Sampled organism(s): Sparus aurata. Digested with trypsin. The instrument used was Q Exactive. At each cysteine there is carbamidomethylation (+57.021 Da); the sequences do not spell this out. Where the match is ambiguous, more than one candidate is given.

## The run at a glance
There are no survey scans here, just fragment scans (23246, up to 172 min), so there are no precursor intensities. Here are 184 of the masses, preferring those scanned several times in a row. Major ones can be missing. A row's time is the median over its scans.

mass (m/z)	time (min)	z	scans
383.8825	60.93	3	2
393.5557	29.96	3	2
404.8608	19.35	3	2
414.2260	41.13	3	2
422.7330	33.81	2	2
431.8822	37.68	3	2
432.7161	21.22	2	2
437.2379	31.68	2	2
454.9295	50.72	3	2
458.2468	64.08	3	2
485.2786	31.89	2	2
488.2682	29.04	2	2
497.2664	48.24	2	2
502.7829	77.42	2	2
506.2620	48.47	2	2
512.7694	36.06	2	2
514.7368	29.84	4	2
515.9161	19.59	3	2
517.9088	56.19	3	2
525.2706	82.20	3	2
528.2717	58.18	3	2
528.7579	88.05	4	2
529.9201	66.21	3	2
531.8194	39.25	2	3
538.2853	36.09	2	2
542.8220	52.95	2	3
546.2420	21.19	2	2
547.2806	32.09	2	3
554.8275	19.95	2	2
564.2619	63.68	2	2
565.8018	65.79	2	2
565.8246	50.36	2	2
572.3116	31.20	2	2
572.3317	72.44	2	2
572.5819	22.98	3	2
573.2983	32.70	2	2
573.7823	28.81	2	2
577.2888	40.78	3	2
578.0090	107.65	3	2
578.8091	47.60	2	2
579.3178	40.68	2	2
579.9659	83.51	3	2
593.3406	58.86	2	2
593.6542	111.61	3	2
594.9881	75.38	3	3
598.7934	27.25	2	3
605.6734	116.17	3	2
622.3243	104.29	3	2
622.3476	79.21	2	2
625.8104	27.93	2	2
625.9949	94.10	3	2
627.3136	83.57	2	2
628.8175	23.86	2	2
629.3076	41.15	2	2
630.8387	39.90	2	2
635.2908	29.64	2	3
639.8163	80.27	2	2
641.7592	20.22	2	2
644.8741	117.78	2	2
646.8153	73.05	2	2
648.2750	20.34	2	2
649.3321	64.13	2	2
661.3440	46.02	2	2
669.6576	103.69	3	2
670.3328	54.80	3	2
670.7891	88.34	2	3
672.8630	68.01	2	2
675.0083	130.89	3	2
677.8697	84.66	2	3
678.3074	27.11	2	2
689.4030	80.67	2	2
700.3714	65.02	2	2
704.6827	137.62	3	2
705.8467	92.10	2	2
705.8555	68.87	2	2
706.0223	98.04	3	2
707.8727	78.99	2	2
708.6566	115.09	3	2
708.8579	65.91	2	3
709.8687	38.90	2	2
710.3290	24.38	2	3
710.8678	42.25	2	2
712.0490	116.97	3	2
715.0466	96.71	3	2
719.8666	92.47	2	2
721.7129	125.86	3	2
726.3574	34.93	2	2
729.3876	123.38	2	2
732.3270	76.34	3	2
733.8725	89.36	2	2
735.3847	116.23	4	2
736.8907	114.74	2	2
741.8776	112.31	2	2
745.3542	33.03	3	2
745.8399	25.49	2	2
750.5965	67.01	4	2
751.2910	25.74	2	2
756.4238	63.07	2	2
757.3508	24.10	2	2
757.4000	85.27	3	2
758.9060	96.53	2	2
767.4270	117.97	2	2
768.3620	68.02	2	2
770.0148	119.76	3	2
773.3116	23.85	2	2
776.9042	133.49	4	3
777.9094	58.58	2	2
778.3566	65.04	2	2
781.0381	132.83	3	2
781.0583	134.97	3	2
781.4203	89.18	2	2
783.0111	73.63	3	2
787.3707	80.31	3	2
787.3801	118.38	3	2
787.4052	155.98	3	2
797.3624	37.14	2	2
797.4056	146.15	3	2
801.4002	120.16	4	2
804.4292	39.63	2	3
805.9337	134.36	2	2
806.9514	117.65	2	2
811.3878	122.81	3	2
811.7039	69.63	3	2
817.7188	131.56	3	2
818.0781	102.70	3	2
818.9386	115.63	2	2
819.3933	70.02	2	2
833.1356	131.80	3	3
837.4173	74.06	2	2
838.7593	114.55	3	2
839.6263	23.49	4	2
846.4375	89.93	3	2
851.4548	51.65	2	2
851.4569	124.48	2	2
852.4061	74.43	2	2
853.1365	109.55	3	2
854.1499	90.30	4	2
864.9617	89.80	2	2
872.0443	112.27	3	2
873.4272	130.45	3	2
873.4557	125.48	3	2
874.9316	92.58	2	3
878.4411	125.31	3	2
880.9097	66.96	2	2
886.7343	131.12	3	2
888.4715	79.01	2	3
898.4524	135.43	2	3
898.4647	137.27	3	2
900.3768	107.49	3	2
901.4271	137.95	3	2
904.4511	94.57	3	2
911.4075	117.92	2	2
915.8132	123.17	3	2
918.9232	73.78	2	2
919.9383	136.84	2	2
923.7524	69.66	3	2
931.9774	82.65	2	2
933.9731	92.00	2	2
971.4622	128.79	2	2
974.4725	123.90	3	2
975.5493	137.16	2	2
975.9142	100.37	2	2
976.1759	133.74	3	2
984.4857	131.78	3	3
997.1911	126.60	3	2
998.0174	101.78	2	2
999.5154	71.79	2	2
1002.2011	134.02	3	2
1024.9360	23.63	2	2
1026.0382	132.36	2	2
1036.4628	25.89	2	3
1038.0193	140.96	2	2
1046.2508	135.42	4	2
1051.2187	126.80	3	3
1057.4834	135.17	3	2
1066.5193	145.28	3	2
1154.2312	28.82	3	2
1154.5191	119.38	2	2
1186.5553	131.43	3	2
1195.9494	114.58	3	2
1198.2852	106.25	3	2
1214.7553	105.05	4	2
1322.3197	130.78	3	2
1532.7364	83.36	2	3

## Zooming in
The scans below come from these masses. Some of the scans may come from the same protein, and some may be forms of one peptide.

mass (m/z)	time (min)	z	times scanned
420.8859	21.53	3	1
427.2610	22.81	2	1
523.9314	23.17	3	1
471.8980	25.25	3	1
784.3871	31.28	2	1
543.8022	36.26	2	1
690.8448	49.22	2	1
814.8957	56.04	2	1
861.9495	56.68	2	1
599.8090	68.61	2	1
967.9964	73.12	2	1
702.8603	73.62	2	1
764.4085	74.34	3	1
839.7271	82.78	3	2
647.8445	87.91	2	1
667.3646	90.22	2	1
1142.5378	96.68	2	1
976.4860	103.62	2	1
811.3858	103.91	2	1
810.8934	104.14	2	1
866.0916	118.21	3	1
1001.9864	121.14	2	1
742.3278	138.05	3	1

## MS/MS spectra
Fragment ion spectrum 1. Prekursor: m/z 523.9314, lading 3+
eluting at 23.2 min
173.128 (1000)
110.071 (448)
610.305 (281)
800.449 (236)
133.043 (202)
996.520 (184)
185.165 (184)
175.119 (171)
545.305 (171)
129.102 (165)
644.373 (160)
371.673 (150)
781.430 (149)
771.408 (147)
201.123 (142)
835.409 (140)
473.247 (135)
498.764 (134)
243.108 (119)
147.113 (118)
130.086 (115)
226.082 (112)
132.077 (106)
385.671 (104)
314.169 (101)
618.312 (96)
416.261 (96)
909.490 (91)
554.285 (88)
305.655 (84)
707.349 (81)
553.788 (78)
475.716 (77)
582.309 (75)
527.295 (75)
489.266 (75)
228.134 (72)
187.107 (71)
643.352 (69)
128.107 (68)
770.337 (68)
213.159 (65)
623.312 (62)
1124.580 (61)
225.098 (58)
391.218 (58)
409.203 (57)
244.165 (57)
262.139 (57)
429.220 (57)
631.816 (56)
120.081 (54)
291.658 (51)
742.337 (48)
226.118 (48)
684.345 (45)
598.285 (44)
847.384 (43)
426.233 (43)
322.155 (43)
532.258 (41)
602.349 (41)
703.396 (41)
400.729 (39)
Plausible peptides:
1. RNTTHCPTINLDK (prob. 0.99)
Protein: Large ribosomal subunit protein uL15 (RPL27A, A0A671YIZ3)
Identified fragments:
y1 147.11
y2 262.14
y4 489.27
y5 602.35
y6 703.40
y7 800.45
y7++ 400.73
y12++ 707.35
b4 473.25
b5 610.31
b5++ 305.66
b6 770.34
b6++ 385.67
b10++ 598.29
y1-H2O 129.10
y1-NH3 130.09
b8-H2O++ 475.72
b9-H2O++ 532.26
a5 582.31
a6 742.34
internal PTIN 426.23
immonium H 110.07
immonium C(cam) 133.04
Likely also present: SINQQSGAHVELQR/3 at m/z 522.94, with y1 175.12, b2 201.12, y3 416.26, y4 545.31, y5 644.37, y6 781.43, y8 909.49, y9 996.52, y10 1124.58

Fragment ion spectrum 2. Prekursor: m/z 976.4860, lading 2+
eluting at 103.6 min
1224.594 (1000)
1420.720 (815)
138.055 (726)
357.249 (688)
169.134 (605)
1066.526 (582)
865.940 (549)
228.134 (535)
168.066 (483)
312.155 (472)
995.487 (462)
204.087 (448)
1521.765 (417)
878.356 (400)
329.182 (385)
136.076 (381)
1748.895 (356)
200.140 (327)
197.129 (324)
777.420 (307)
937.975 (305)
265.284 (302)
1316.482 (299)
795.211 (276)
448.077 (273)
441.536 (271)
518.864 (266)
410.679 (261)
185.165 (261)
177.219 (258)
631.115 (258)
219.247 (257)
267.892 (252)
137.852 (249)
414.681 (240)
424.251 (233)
Plausible peptides:
1. QVTPVSAASMSAFDPLK plus O-linked sugar of composition HexNAc1 (+203.079 Da), site not determined (prob. 0.90)
Protein: Trafficking from ER to golgi regulator (TFG, A0A671V126)
Identified fragments:
y3 357.25
y7 777.42
y9 995.49
y10 1066.53
y12 1224.59
y14 1420.72
y15 1521.77
b2 228.13
b3 329.18
b3-NH3 312.16
a2 200.14
HexNAc fragment oxonium 138.06
HexNAc-2H2O oxonium 168.07
HexNAc oxonium 204.09
Y0 1748.90
internal PV-CO 169.13
internal PV 197.13

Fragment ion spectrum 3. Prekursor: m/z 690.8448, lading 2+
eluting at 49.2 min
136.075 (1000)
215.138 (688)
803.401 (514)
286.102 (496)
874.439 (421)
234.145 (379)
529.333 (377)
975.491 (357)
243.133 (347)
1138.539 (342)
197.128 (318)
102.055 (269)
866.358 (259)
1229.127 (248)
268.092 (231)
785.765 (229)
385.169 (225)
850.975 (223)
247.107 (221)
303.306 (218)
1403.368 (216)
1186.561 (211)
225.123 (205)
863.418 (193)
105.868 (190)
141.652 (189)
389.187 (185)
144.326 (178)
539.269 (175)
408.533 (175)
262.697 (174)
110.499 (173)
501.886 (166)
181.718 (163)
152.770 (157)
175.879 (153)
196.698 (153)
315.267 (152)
Plausible peptides:
1. ELYTACNPVVSK (prob. 0.99)
Protein: Heat shock protein 4a (HSPA4, A0A671TS23)
Identified fragments:
y2 234.15
y5 529.33
y7 803.40
y8 874.44
y9 975.49
y10 1138.54
b2 243.13
b2-H2O 225.12
a1 102.06
a2 215.14
internal PV 197.13
immonium Y 136.08

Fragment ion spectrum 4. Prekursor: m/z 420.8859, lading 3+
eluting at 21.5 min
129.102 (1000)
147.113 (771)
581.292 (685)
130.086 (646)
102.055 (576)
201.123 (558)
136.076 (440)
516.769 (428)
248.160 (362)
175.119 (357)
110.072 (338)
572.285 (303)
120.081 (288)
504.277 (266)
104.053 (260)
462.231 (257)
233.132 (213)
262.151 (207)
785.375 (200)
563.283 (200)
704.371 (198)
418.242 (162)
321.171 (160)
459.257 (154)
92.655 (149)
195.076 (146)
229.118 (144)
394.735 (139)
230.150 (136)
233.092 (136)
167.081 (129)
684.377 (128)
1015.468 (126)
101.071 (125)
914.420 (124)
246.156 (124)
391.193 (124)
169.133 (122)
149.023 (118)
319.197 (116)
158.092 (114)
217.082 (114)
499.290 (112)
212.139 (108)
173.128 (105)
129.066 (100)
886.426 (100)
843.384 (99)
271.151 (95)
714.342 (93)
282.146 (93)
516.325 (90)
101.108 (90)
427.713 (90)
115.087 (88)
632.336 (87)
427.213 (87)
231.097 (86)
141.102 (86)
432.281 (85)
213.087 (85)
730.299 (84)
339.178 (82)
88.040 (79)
Plausible peptides:
1. VEDEARELATK (prob. 0.99)
Protein: Interferon-induced protein with tetratricopeptide repeats 1-like (LOC115590993, A0A671URK2)
Identified fragments:
y1 147.11
y2 248.16
y3 319.20
y4 432.28
y7++ 394.74
y8++ 459.26
y9++ 516.77
y10++ 581.29
b2 229.12
y1-H2O 129.10
y1-NH3 130.09
y2-H2O 230.15
y10-H2O++ 572.29
a2 201.12
immonium D 88.04
immonium K 101.11
immonium E 102.06

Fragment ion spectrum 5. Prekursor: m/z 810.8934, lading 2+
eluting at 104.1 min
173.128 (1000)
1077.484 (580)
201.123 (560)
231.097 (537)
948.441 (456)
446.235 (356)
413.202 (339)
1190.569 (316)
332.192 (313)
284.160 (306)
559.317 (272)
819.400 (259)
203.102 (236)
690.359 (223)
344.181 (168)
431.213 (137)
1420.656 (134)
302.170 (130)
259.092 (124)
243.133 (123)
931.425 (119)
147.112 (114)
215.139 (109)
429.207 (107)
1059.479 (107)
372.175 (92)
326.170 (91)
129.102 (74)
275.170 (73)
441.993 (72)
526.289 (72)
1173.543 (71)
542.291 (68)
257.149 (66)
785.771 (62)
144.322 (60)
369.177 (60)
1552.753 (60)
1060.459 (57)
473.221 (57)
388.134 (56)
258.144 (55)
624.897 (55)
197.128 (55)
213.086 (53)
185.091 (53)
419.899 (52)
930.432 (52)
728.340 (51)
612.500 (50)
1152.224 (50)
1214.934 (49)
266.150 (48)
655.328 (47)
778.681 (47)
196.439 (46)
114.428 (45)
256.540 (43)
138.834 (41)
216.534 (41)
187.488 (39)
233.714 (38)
Plausible peptides:
1. SITELEEEMLNGQK (prob. 0.99)
Protein: Glycerol-3-phosphate dehydrogenase [NAD(+)] (LOC115577296, A0A671WUQ5)
Identified fragments:
y1 147.11
y2 275.17
y3 332.19
y4 446.24
y5 559.32
y6 690.36
y7 819.40
y8 948.44
y9 1077.48
y10 1190.57
y12 1420.66
b2 201.12
b3 302.17
b4 431.21
b8 931.43
y1-H2O 129.10
y2-NH3 258.14
y4-NH3 429.21
y5-NH3 542.29
y8-H2O 930.43
y9-H2O 1059.48
y9-NH3 1060.46
y10-NH3 1173.54
b3-H2O 284.16
b4-H2O 413.20
b5-H2O 526.29
b6-H2O 655.33
a2 173.13
internal IT-H2O 197.13
internal TE-CO 203.10
internal TE-H2O 213.09
internal IT 215.14
internal TE 231.10
internal EL 243.13
internal EE 259.09
internal ITE-H2O 326.17
internal ITE 344.18
internal ELE 372.18
internal EEE 388.13
internal TELE 473.22

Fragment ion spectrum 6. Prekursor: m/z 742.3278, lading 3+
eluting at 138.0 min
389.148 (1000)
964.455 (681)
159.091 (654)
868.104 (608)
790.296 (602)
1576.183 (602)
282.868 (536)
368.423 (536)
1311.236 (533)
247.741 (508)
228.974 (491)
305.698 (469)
Plausible peptides:
1. CEVCDLQENIWMNLTDGK (prob. 0.60)
2. anything else (prob. 0.40)
Protein: Ubiquitin carboxyl-terminal hydrolase (USP5, A0A671YFJ7), if the peptide is right
Identified fragments:
y8 964.46
b3 389.15
immonium W 159.09

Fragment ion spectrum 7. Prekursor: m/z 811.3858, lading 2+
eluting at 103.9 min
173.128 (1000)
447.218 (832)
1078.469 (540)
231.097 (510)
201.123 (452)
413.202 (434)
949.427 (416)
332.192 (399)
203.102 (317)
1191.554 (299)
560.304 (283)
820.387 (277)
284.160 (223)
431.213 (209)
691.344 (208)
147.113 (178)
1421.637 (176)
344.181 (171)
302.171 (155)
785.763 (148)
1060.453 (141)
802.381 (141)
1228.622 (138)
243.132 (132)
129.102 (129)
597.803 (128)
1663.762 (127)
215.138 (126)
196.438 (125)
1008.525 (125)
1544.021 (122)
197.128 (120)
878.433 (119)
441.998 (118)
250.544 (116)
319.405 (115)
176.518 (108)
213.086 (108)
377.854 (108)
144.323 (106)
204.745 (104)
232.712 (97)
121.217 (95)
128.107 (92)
Compared with scan 5, the neutral mass is about 0.98 Da heavier. Recurring here: that scan's b2, b3, b4, y1 and y3. Shifted by that mass: scan 5's y4 to 447.22, y5 to 560.30, y6 to 691.34, y7 to 820.39, y8 to 949.43.
Plausible peptides:
1. SITELEEEMLN[Deamidated]GQK (prob. 0.99)
Protein: Glycerol-3-phosphate dehydrogenase [NAD(+)] (LOC115577296, A0A671WUQ5)
Identified fragments:
y1 147.11
y3 332.19
y4 447.22
y5 560.30
y6 691.34
y7 820.39
y8 949.43
y9 1078.47
y10 1191.55
y12 1421.64
b2 201.12
b3 302.17
b4 431.21
b7 802.38
y1-H2O 129.10
y9-H2O 1060.45
b3-H2O 284.16
b4-H2O 413.20
a2 173.13
internal IT-H2O 197.13
internal TE-CO 203.10
internal TE-H2O 213.09
internal IT 215.14
internal TE 231.10
internal EL 243.13
internal ITE 344.18

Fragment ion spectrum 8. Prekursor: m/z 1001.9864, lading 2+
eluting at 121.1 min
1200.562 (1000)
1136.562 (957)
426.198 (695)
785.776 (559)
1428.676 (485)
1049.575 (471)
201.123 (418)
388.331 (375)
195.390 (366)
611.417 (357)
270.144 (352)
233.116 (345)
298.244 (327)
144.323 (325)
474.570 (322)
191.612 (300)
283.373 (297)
Plausible peptides:
1. SISSSLVEPEFVM[Oxidation]TDFAK (prob. 0.60)
2. anything else (prob. 0.40)
Protein: E1 ubiquitin-activating enzyme (uba1, A0A671UQN0), if the peptide is right
Identified fragments:
y10 1200.56
y12 1428.68
b2 201.12
y10-CH4SO 1136.56
b3-H2O 270.14

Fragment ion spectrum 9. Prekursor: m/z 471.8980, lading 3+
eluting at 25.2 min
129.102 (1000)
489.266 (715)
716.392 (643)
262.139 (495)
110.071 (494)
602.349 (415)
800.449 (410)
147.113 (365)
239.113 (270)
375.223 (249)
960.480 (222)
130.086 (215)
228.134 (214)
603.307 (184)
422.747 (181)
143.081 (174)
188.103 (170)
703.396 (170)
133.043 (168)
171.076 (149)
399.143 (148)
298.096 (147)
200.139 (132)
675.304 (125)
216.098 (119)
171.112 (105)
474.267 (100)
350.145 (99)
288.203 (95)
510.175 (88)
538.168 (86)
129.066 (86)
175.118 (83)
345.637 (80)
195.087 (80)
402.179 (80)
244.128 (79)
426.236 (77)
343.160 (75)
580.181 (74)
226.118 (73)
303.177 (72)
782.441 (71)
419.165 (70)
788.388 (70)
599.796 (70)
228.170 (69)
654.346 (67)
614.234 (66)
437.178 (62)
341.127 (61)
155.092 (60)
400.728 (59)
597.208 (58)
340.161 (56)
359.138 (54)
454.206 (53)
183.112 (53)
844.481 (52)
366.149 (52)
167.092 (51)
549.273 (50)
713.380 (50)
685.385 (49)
Relative to scan 1, the neutral mass is about 156.10 Da lighter. Recurring here: scan 1's y1, y2, y4, y5, y6, y7 and y7++. Shifted by that mass: scan 1's b5 to 454.21 (b4 here), b6 to 614.23 (b5 here).
Plausible peptides:
1. NTTHCPTINLDK (prob. 0.99)
Protein: Large ribosomal subunit protein uL15 (RPL27A, A0A671YIZ3)
Identified fragments:
y1 147.11
y2 262.14
y3 375.22
y4 489.27
y5 602.35
y6 703.40
y7 800.45
y7++ 400.73
y8 960.48
y9++ 549.27
y10++ 599.80
b2 216.10
b4 454.21
b5 614.23
y1-H2O 129.10
y1-NH3 130.09
y2-H2O 244.13
y6-H2O 685.39
y7-H2O 782.44
b4-NH3 437.18
b5-NH3 597.21
a2 188.10
internal IN-CO 200.14
internal IN 228.13
internal TH 239.11
internal HC 298.10
internal TTH 340.16
internal CPT-H2O 341.13
internal NLD 343.16
internal CPT 359.14
internal THC 399.14
internal PTIN 426.24
internal PTINLD 654.35
immonium H 110.07
immonium C(cam) 133.04

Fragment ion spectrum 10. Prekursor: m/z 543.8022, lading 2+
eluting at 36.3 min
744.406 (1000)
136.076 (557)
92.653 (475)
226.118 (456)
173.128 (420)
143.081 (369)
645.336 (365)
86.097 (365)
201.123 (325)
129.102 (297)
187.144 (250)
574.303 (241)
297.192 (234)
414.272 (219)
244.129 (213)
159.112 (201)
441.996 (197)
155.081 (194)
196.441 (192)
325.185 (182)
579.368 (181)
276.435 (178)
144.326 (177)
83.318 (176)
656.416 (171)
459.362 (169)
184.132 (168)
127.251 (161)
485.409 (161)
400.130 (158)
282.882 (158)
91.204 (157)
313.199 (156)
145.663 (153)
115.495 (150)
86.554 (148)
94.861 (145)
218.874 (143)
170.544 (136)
Plausible peptides:
1. AATVVACGPLK (prob. 0.99)
Protein: cAMP-dependent protein kinase type I-alpha regulatory subunit (PRKAR1A, A0A671UCD8)
Identified fragments:
y4 414.27
y5 574.30
y6 645.34
y7 744.41
b2 143.08
b3 244.13
y1-H2O 129.10
b3-H2O 226.12
b4-H2O 325.19
immonium L/I 86.10

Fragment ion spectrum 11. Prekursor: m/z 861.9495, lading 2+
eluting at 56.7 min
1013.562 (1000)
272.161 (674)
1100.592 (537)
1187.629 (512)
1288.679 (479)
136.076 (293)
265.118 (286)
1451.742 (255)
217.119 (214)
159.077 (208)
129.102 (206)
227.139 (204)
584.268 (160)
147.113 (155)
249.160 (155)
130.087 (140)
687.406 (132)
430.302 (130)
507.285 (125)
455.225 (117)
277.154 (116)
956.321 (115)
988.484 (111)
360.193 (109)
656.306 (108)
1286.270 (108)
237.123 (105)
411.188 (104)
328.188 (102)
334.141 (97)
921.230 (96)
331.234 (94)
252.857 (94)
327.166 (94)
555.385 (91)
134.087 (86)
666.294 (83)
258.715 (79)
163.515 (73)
Plausible peptides:
1. SAIYTSSPTQQEVALK (prob. 0.99)
Protein: Mitochondrial peptide methionine sulfoxide reductase (msrab, A0A671VAG4)
Identified fragments:
y1 147.11
y3 331.23
y4 430.30
y6 687.41
y9 1013.56
y9++ 507.29
y10 1100.59
y11 1187.63
y12 1288.68
y13 1451.74
b2 159.08
b3 272.16
y1-H2O 129.10
y1-NH3 130.09
internal YT-CO 237.12
internal IY-CO 249.16
internal YT 265.12
internal IY 277.15
internal PTQ 327.17
internal PTQQ 455.23
internal PTQQE 584.27
immonium Y 136.08

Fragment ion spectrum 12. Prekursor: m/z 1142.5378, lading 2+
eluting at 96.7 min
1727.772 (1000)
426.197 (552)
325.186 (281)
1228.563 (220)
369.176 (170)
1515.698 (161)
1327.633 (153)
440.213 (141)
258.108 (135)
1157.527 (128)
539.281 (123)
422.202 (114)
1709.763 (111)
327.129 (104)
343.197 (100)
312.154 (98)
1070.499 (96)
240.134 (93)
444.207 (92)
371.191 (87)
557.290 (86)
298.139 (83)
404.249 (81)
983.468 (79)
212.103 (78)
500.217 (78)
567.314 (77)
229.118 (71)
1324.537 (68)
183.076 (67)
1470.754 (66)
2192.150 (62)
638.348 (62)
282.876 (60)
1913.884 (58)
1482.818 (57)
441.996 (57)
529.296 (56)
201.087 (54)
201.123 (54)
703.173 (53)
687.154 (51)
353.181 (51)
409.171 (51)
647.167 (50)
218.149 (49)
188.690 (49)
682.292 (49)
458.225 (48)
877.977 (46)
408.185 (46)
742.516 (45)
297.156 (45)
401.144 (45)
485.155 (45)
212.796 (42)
Plausible peptides:
1. EAGISVPDGMVASSSEEAYSVAK (prob. 0.99)
Protein: Succinate--CoA ligase [ADP-forming] subunit beta, mitochondrial (SUCLA2, A0A671TS27)
Identified fragments:
y2 218.15
y4 404.25
y5 567.31
y6 638.35
y9 983.47
y10 1070.50
y11 1157.53
y12 1228.56
y13 1327.63
y15 1515.70
y17 1727.77
y19 1913.88
b2 201.09
b3 258.11
b4 371.19
b5 458.23
b6 557.29
y2-NH3 201.12
y17-H2O 1709.76
b2-H2O 183.08
b4-H2O 353.18
b5-H2O 440.21
b6-H2O 539.28
a4 343.20
a6 529.30
internal VPD 312.15
internal VPDG 369.18
internal PDGMV 500.22

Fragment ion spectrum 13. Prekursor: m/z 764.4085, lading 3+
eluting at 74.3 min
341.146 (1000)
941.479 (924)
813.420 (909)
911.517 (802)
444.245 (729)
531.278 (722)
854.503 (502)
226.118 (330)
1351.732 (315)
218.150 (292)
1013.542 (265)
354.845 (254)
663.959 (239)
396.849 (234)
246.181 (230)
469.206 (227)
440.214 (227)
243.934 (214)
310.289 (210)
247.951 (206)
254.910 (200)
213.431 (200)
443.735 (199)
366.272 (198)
Plausible peptides:
1. SLRVNAGDQPGADVGPLISPEAK (prob. 0.90)
Protein: Methylmalonate-semialdehyde/malonate-semialdehyde dehydrogenase [acylating], mitochondrial (ALDH6A1, A0A671YPH3)
Identified fragments:
y2 218.15
y4 444.25
y5 531.28
y8 854.50
y9 911.52
b8 813.42
b9 941.48
internal QP 226.12
internal DQP 341.15
internal PGADV 440.21

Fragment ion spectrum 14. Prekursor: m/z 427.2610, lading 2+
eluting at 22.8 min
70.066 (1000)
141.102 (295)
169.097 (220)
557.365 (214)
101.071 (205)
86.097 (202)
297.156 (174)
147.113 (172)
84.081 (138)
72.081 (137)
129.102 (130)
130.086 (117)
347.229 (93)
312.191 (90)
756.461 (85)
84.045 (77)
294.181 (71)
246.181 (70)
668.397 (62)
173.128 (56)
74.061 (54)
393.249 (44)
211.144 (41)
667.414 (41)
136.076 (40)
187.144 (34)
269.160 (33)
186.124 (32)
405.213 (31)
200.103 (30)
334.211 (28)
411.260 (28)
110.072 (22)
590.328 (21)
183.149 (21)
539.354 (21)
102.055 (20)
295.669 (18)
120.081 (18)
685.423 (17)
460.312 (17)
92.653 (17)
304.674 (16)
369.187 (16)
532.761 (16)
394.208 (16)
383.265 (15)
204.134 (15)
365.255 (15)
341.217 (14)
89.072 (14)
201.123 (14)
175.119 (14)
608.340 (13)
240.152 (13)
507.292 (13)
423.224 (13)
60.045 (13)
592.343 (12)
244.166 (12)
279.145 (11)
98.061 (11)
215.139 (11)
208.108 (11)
Plausible peptides:
1. PAQPLTVK (prob. 0.99)
Protein: Phosphatidylethanolamine binding protein 1 (pebp1, A0A671XG20)
Identified fragments:
y1 147.11
y2 246.18
y3 347.23
y4 460.31
y5 557.37
y6 685.42
y7 756.46
b2 169.10
b3 297.16
b4 394.21
b5 507.29
b6 608.34
y1-H2O 129.10
y1-NH3 130.09
y5-H2O 539.35
y6-H2O 667.41
y6-NH3 668.40
y6-H2O++ 334.21
b3-H2O 279.15
b6-H2O 590.33
a2 141.10
a3 269.16
internal TV-CO 173.13
internal PL-CO 183.15
internal LT-CO 187.14
internal AQ 200.10
internal TV 201.12
internal PL 211.14
internal LT 215.14
internal PLT-H2O 294.18
internal PLT 312.19
internal PLTV 411.26
immonium P 70.07
immonium V 72.08
immonium T 74.06
immonium Q-NH3 84.05
immonium K-NH3 84.08
immonium L/I 86.10
immonium Q 101.07

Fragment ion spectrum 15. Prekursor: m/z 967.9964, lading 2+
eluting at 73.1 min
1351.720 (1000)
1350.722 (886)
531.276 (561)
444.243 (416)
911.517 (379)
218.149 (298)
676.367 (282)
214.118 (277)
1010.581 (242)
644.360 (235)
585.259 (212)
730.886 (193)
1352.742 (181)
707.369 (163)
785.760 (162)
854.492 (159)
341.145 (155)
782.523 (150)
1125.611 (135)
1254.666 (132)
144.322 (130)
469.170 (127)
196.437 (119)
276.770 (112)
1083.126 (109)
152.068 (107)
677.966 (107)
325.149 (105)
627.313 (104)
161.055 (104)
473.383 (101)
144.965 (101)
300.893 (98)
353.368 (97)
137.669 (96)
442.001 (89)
Relative to scan 13, this peptide measures about 356.23 Da lighter. Recurring here: that scan's y2, y4, y5, y8 and y9. Shifted by that mass: scan 13's b9 to 585.26 (b6 here).
Plausible peptides:
1. VNAGDQPGADVGPLISPEAK (prob. 0.99)
Protein: Methylmalonate-semialdehyde/malonate-semialdehyde dehydrogenase [acylating], mitochondrial (ALDH6A1, A0A671YPH3)
Identified fragments:
y2 218.15
y4 444.24
y5 531.28
y6 644.36
y8 854.49
y9 911.52
y10 1010.58
y11 1125.61
y14 1350.72
b2 214.12
b6 585.26
y15-H2O++ 730.89
b4-NH3 325.15
internal DQP 341.15
y14 13C 1351.72

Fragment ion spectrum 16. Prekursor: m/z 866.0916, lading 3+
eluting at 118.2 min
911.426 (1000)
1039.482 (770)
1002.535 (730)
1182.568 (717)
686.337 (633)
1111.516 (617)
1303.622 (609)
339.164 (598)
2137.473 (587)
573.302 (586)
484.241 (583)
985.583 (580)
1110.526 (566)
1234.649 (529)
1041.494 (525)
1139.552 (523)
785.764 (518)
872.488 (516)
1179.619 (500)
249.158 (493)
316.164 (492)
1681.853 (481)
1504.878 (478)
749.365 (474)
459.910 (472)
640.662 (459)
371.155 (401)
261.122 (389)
Plausible peptides:
1. IAKEEDPENLYLAAQYLQECAK (prob. 0.60)
2. anything else (prob. 0.40)
Protein: Interferon-induced protein with tetratricopeptide repeats 1-like (LOC115590993, A0A671URK2), if the peptide is right
Identified fragments:
y7 911.43
y8 1039.48
y9 1110.53
b6 686.34
b10 1139.55

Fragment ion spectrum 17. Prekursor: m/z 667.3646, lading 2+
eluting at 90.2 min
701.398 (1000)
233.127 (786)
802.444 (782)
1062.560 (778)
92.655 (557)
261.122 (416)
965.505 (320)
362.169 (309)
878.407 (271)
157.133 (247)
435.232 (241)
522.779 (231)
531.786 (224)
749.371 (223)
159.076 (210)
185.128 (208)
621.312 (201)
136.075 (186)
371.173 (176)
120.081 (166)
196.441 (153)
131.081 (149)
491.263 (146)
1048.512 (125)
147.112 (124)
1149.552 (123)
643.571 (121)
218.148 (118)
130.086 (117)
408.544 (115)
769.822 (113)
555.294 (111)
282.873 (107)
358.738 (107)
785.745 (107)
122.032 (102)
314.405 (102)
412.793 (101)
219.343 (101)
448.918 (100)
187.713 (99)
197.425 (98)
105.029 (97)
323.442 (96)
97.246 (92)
Plausible peptides:
1. SAIPYTPLCLAK (prob. 0.99)
Protein: Xaa-Pro aminopeptidase 1 (XPNPEP1, A0A671WIK1)
Identified fragments:
y1 147.11
y2 218.15
y4 491.26
y6 701.40
y7 802.44
y8 965.51
y9 1062.56
y9++ 531.79
b2 159.08
y1-NH3 130.09
y9-H2O++ 522.78
a2 131.08
internal PY-CO 233.13
internal PY 261.12
internal PYT 362.17
internal PLC 371.17
internal PLCLA 555.29
immonium Y 136.08
Likely also present: ALTGIEQWPYR/2 at m/z 667.35, with b2 185.13, y3 435.23, y4 621.31, y5 749.37, y6 878.41, y8 1048.51

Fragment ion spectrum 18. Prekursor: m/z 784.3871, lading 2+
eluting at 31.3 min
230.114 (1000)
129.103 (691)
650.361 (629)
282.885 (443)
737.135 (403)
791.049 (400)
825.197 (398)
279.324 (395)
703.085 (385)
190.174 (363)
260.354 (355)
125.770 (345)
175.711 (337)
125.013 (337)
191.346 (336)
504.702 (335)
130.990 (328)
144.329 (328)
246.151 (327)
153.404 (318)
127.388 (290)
Plausible peptides: none found

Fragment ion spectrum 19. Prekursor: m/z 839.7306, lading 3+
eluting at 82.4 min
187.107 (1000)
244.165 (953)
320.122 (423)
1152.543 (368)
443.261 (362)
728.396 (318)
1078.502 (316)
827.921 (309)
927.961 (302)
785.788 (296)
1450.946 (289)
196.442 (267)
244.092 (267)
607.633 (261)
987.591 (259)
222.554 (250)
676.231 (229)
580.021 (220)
Plausible peptides:
1. DVFGDEAETGAVRETPDLGDGAAPK (prob. 0.90)
Protein: U4/U6 small nuclear ribonucleoprotein Prp3 (PRPF3, A0A671WNI9)
Identified fragments:
y2 244.17
y5 443.26
y8 728.40
y17++ 827.92
y19++ 927.96
y22++ 1078.50
y12-H2O 1152.54
a2 187.11
internal DGA 244.09
internal FGD 320.12

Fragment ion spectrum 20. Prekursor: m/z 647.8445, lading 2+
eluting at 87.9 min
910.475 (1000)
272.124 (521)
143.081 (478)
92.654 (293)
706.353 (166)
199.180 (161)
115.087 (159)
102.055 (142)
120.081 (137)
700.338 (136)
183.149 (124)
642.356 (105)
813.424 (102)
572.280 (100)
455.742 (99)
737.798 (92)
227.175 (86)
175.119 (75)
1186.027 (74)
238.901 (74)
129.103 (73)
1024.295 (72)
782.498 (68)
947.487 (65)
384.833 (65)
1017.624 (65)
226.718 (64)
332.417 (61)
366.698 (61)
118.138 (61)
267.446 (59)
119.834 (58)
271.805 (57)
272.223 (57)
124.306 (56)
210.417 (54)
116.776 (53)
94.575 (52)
Plausible peptides:
1. AAEIPIQSFYR (prob. 0.99)
Protein: Interferon-induced protein with tetratricopeptide repeats 1-like (LOC115590993, A0A671URK2)
Identified fragments:
y1 175.12
y4 572.28
y5 700.34
y6 813.42
y7 910.48
y7++ 455.74
b2 143.08
b3 272.12
a2 115.09
immonium E 102.06
immonium F 120.08

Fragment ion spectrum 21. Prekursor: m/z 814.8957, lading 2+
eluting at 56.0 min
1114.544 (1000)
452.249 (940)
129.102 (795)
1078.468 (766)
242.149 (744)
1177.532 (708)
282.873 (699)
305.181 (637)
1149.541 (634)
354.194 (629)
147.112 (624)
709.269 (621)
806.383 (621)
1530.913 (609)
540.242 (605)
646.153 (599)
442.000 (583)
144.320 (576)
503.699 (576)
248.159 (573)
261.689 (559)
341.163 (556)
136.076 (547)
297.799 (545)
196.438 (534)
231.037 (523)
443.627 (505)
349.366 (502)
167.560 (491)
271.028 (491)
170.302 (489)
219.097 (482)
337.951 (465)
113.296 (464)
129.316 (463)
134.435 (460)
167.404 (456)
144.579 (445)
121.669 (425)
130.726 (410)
Plausible peptides:
1. NCRYDGQIAVFGTK (prob. 0.90)
Protein: E1 ubiquitin-activating enzyme (uba1, A0A671UQN0)
Identified fragments:
y1 147.11
y2 248.16
y3 305.18
y4 452.25
b5 709.27
b9 1078.47
b10 1177.53
y1-H2O 129.10
a10 1149.54
parent-NH3++ 806.38
immonium Y 136.08

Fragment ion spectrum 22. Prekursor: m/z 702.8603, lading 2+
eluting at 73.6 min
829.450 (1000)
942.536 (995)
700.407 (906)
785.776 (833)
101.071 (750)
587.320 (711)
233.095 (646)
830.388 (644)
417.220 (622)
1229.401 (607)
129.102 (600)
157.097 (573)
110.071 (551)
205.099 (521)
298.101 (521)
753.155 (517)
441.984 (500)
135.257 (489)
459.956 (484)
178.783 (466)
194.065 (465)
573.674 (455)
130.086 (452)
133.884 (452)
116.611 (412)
Plausible peptides:
1. TMTELEIAVNQR (prob. 0.99)
Protein: Ubiquitin carboxyl-terminal hydrolase (USP5, A0A671YFJ7)
Identified fragments:
y3 417.22
y5 587.32
y6 700.41
y7 829.45
y8 942.54
b2 233.10
a2 205.10
immonium Q 101.07

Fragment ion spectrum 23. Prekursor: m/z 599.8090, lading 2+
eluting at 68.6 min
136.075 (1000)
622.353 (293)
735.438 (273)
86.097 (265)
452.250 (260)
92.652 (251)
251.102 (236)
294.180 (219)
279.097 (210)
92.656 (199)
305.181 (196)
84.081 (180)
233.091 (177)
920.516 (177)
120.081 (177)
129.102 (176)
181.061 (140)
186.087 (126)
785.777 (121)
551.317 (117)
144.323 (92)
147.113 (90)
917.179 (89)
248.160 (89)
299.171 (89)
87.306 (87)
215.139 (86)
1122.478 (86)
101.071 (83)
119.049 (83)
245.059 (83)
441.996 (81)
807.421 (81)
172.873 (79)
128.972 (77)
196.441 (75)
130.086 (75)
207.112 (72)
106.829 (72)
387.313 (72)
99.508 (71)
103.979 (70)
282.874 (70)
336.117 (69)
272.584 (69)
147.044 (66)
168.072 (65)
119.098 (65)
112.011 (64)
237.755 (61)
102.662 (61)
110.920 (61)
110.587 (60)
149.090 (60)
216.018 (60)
Compared with scan 21, this peptide measures about 430.17 Da lighter. Shared peaks include that scan's y1, y2, y3 and y4. Moved by the same mass: scan 21's b5 to 279.10 (b2 here).
Plausible peptides:
1. YDGQIAVFGTK (prob. 0.99)
Protein: E1 ubiquitin-activating enzyme (uba1, A0A671UQN0)
Identified fragments:
y1 147.11
y2 248.16
y3 305.18
y4 452.25
y5 551.32
y6 622.35
y7 735.44
y9 920.52
b2 279.10
b3 336.12
y1-H2O 129.10
y1-NH3 130.09
a2 251.10
internal GQ 186.09
internal GQI 299.17
immonium K-NH3 84.08
immonium L/I 86.10
immonium Q 101.07
immonium F 120.08
immonium Y 136.08

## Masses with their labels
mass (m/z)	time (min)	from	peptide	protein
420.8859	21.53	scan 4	VEDEARELATK	Interferon-induced protein with tetratricopeptide repeats 1-like (A0A671URK2)
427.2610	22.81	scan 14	PAQPLTVK	pebp1
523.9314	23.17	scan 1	RNTTHCPTINLDK	RPL27A
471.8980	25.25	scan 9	NTTHCPTINLDK	RPL27A
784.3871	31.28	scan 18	no label	-
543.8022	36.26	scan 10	AATVVACGPLK	PRKAR1A
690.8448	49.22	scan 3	ELYTACNPVVSK	HSPA4
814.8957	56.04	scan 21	NCRYDGQIAVFGTK	uba1
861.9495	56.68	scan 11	SAIYTSSPTQQEVALK	msrab
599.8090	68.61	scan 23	YDGQIAVFGTK	uba1
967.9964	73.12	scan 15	VNAGDQPGADVGPLISPEAK	ALDH6A1
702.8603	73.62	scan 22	TMTELEIAVNQR	USP5
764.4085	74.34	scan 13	SLRVNAGDQPGADVGPLISPEAK	ALDH6A1
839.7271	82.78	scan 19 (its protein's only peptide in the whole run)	DVFGDEAETGAVRETPDLGDGAAPK	PRPF3 (rests on one peptide)
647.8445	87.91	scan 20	AAEIPIQSFYR	Interferon-induced protein with tetratricopeptide repeats 1-like (A0A671URK2)
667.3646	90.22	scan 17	SAIPYTPLCLAK	XPNPEP1
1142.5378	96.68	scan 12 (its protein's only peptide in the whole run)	EAGISVPDGMVASSSEEAYSVAK	SUCLA2 (rests on one peptide)
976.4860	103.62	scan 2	QVTPVSAASMSAFDPLK plus O-linked sugar of composition HexNAc1 (+203.079 Da), site not determined	TFG
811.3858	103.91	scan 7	SITELEEEMLN[Deamidated]GQK	Glycerol-3-phosphate dehydrogenase [NAD(+)] (A0A671WUQ5)
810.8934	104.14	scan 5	SITELEEEMLNGQK	Glycerol-3-phosphate dehydrogenase [NAD(+)] (A0A671WUQ5)
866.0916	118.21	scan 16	IAKEEDPENLYLAAQYLQECAK (uncertain)	Interferon-induced protein with tetratricopeptide repeats 1-like (A0A671URK2), if the peptide is right
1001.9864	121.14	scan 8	SISSSLVEPEFVM[Oxidation]TDFAK (uncertain)	uba1, if the peptide is right
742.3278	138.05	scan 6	CEVCDLQENIWMNLTDGK (uncertain)	USP5, if the peptide is right

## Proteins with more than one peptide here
- Scans 1 and 9: 2 peptides of Large ribosomal subunit protein uL15 (RPL27A, A0A671YIZ3). These scans cover residues 65-77 of its 148 residues.
- Scans 4 and 20: 2 peptides of Interferon-induced protein with tetratricopeptide repeats 1-like (LOC115590993, A0A671URK2). These scans cover residues 230-240 and 394-404 of its 436 residues. Scan 16 may belong here too.
- Scans 13 and 15: 2 peptides of Methylmalonate-semialdehyde/malonate-semialdehyde dehydrogenase [acylating], mitochondrial (ALDH6A1, A0A671YPH3). These scans cover residues 332-354 of its 525 residues.
- Scans 21 and 23: 2 peptides of E1 ubiquitin-activating enzyme (uba1, A0A671UQN0). These scans cover residues 482-495 of its 1090 residues. Scan 8 may belong here too.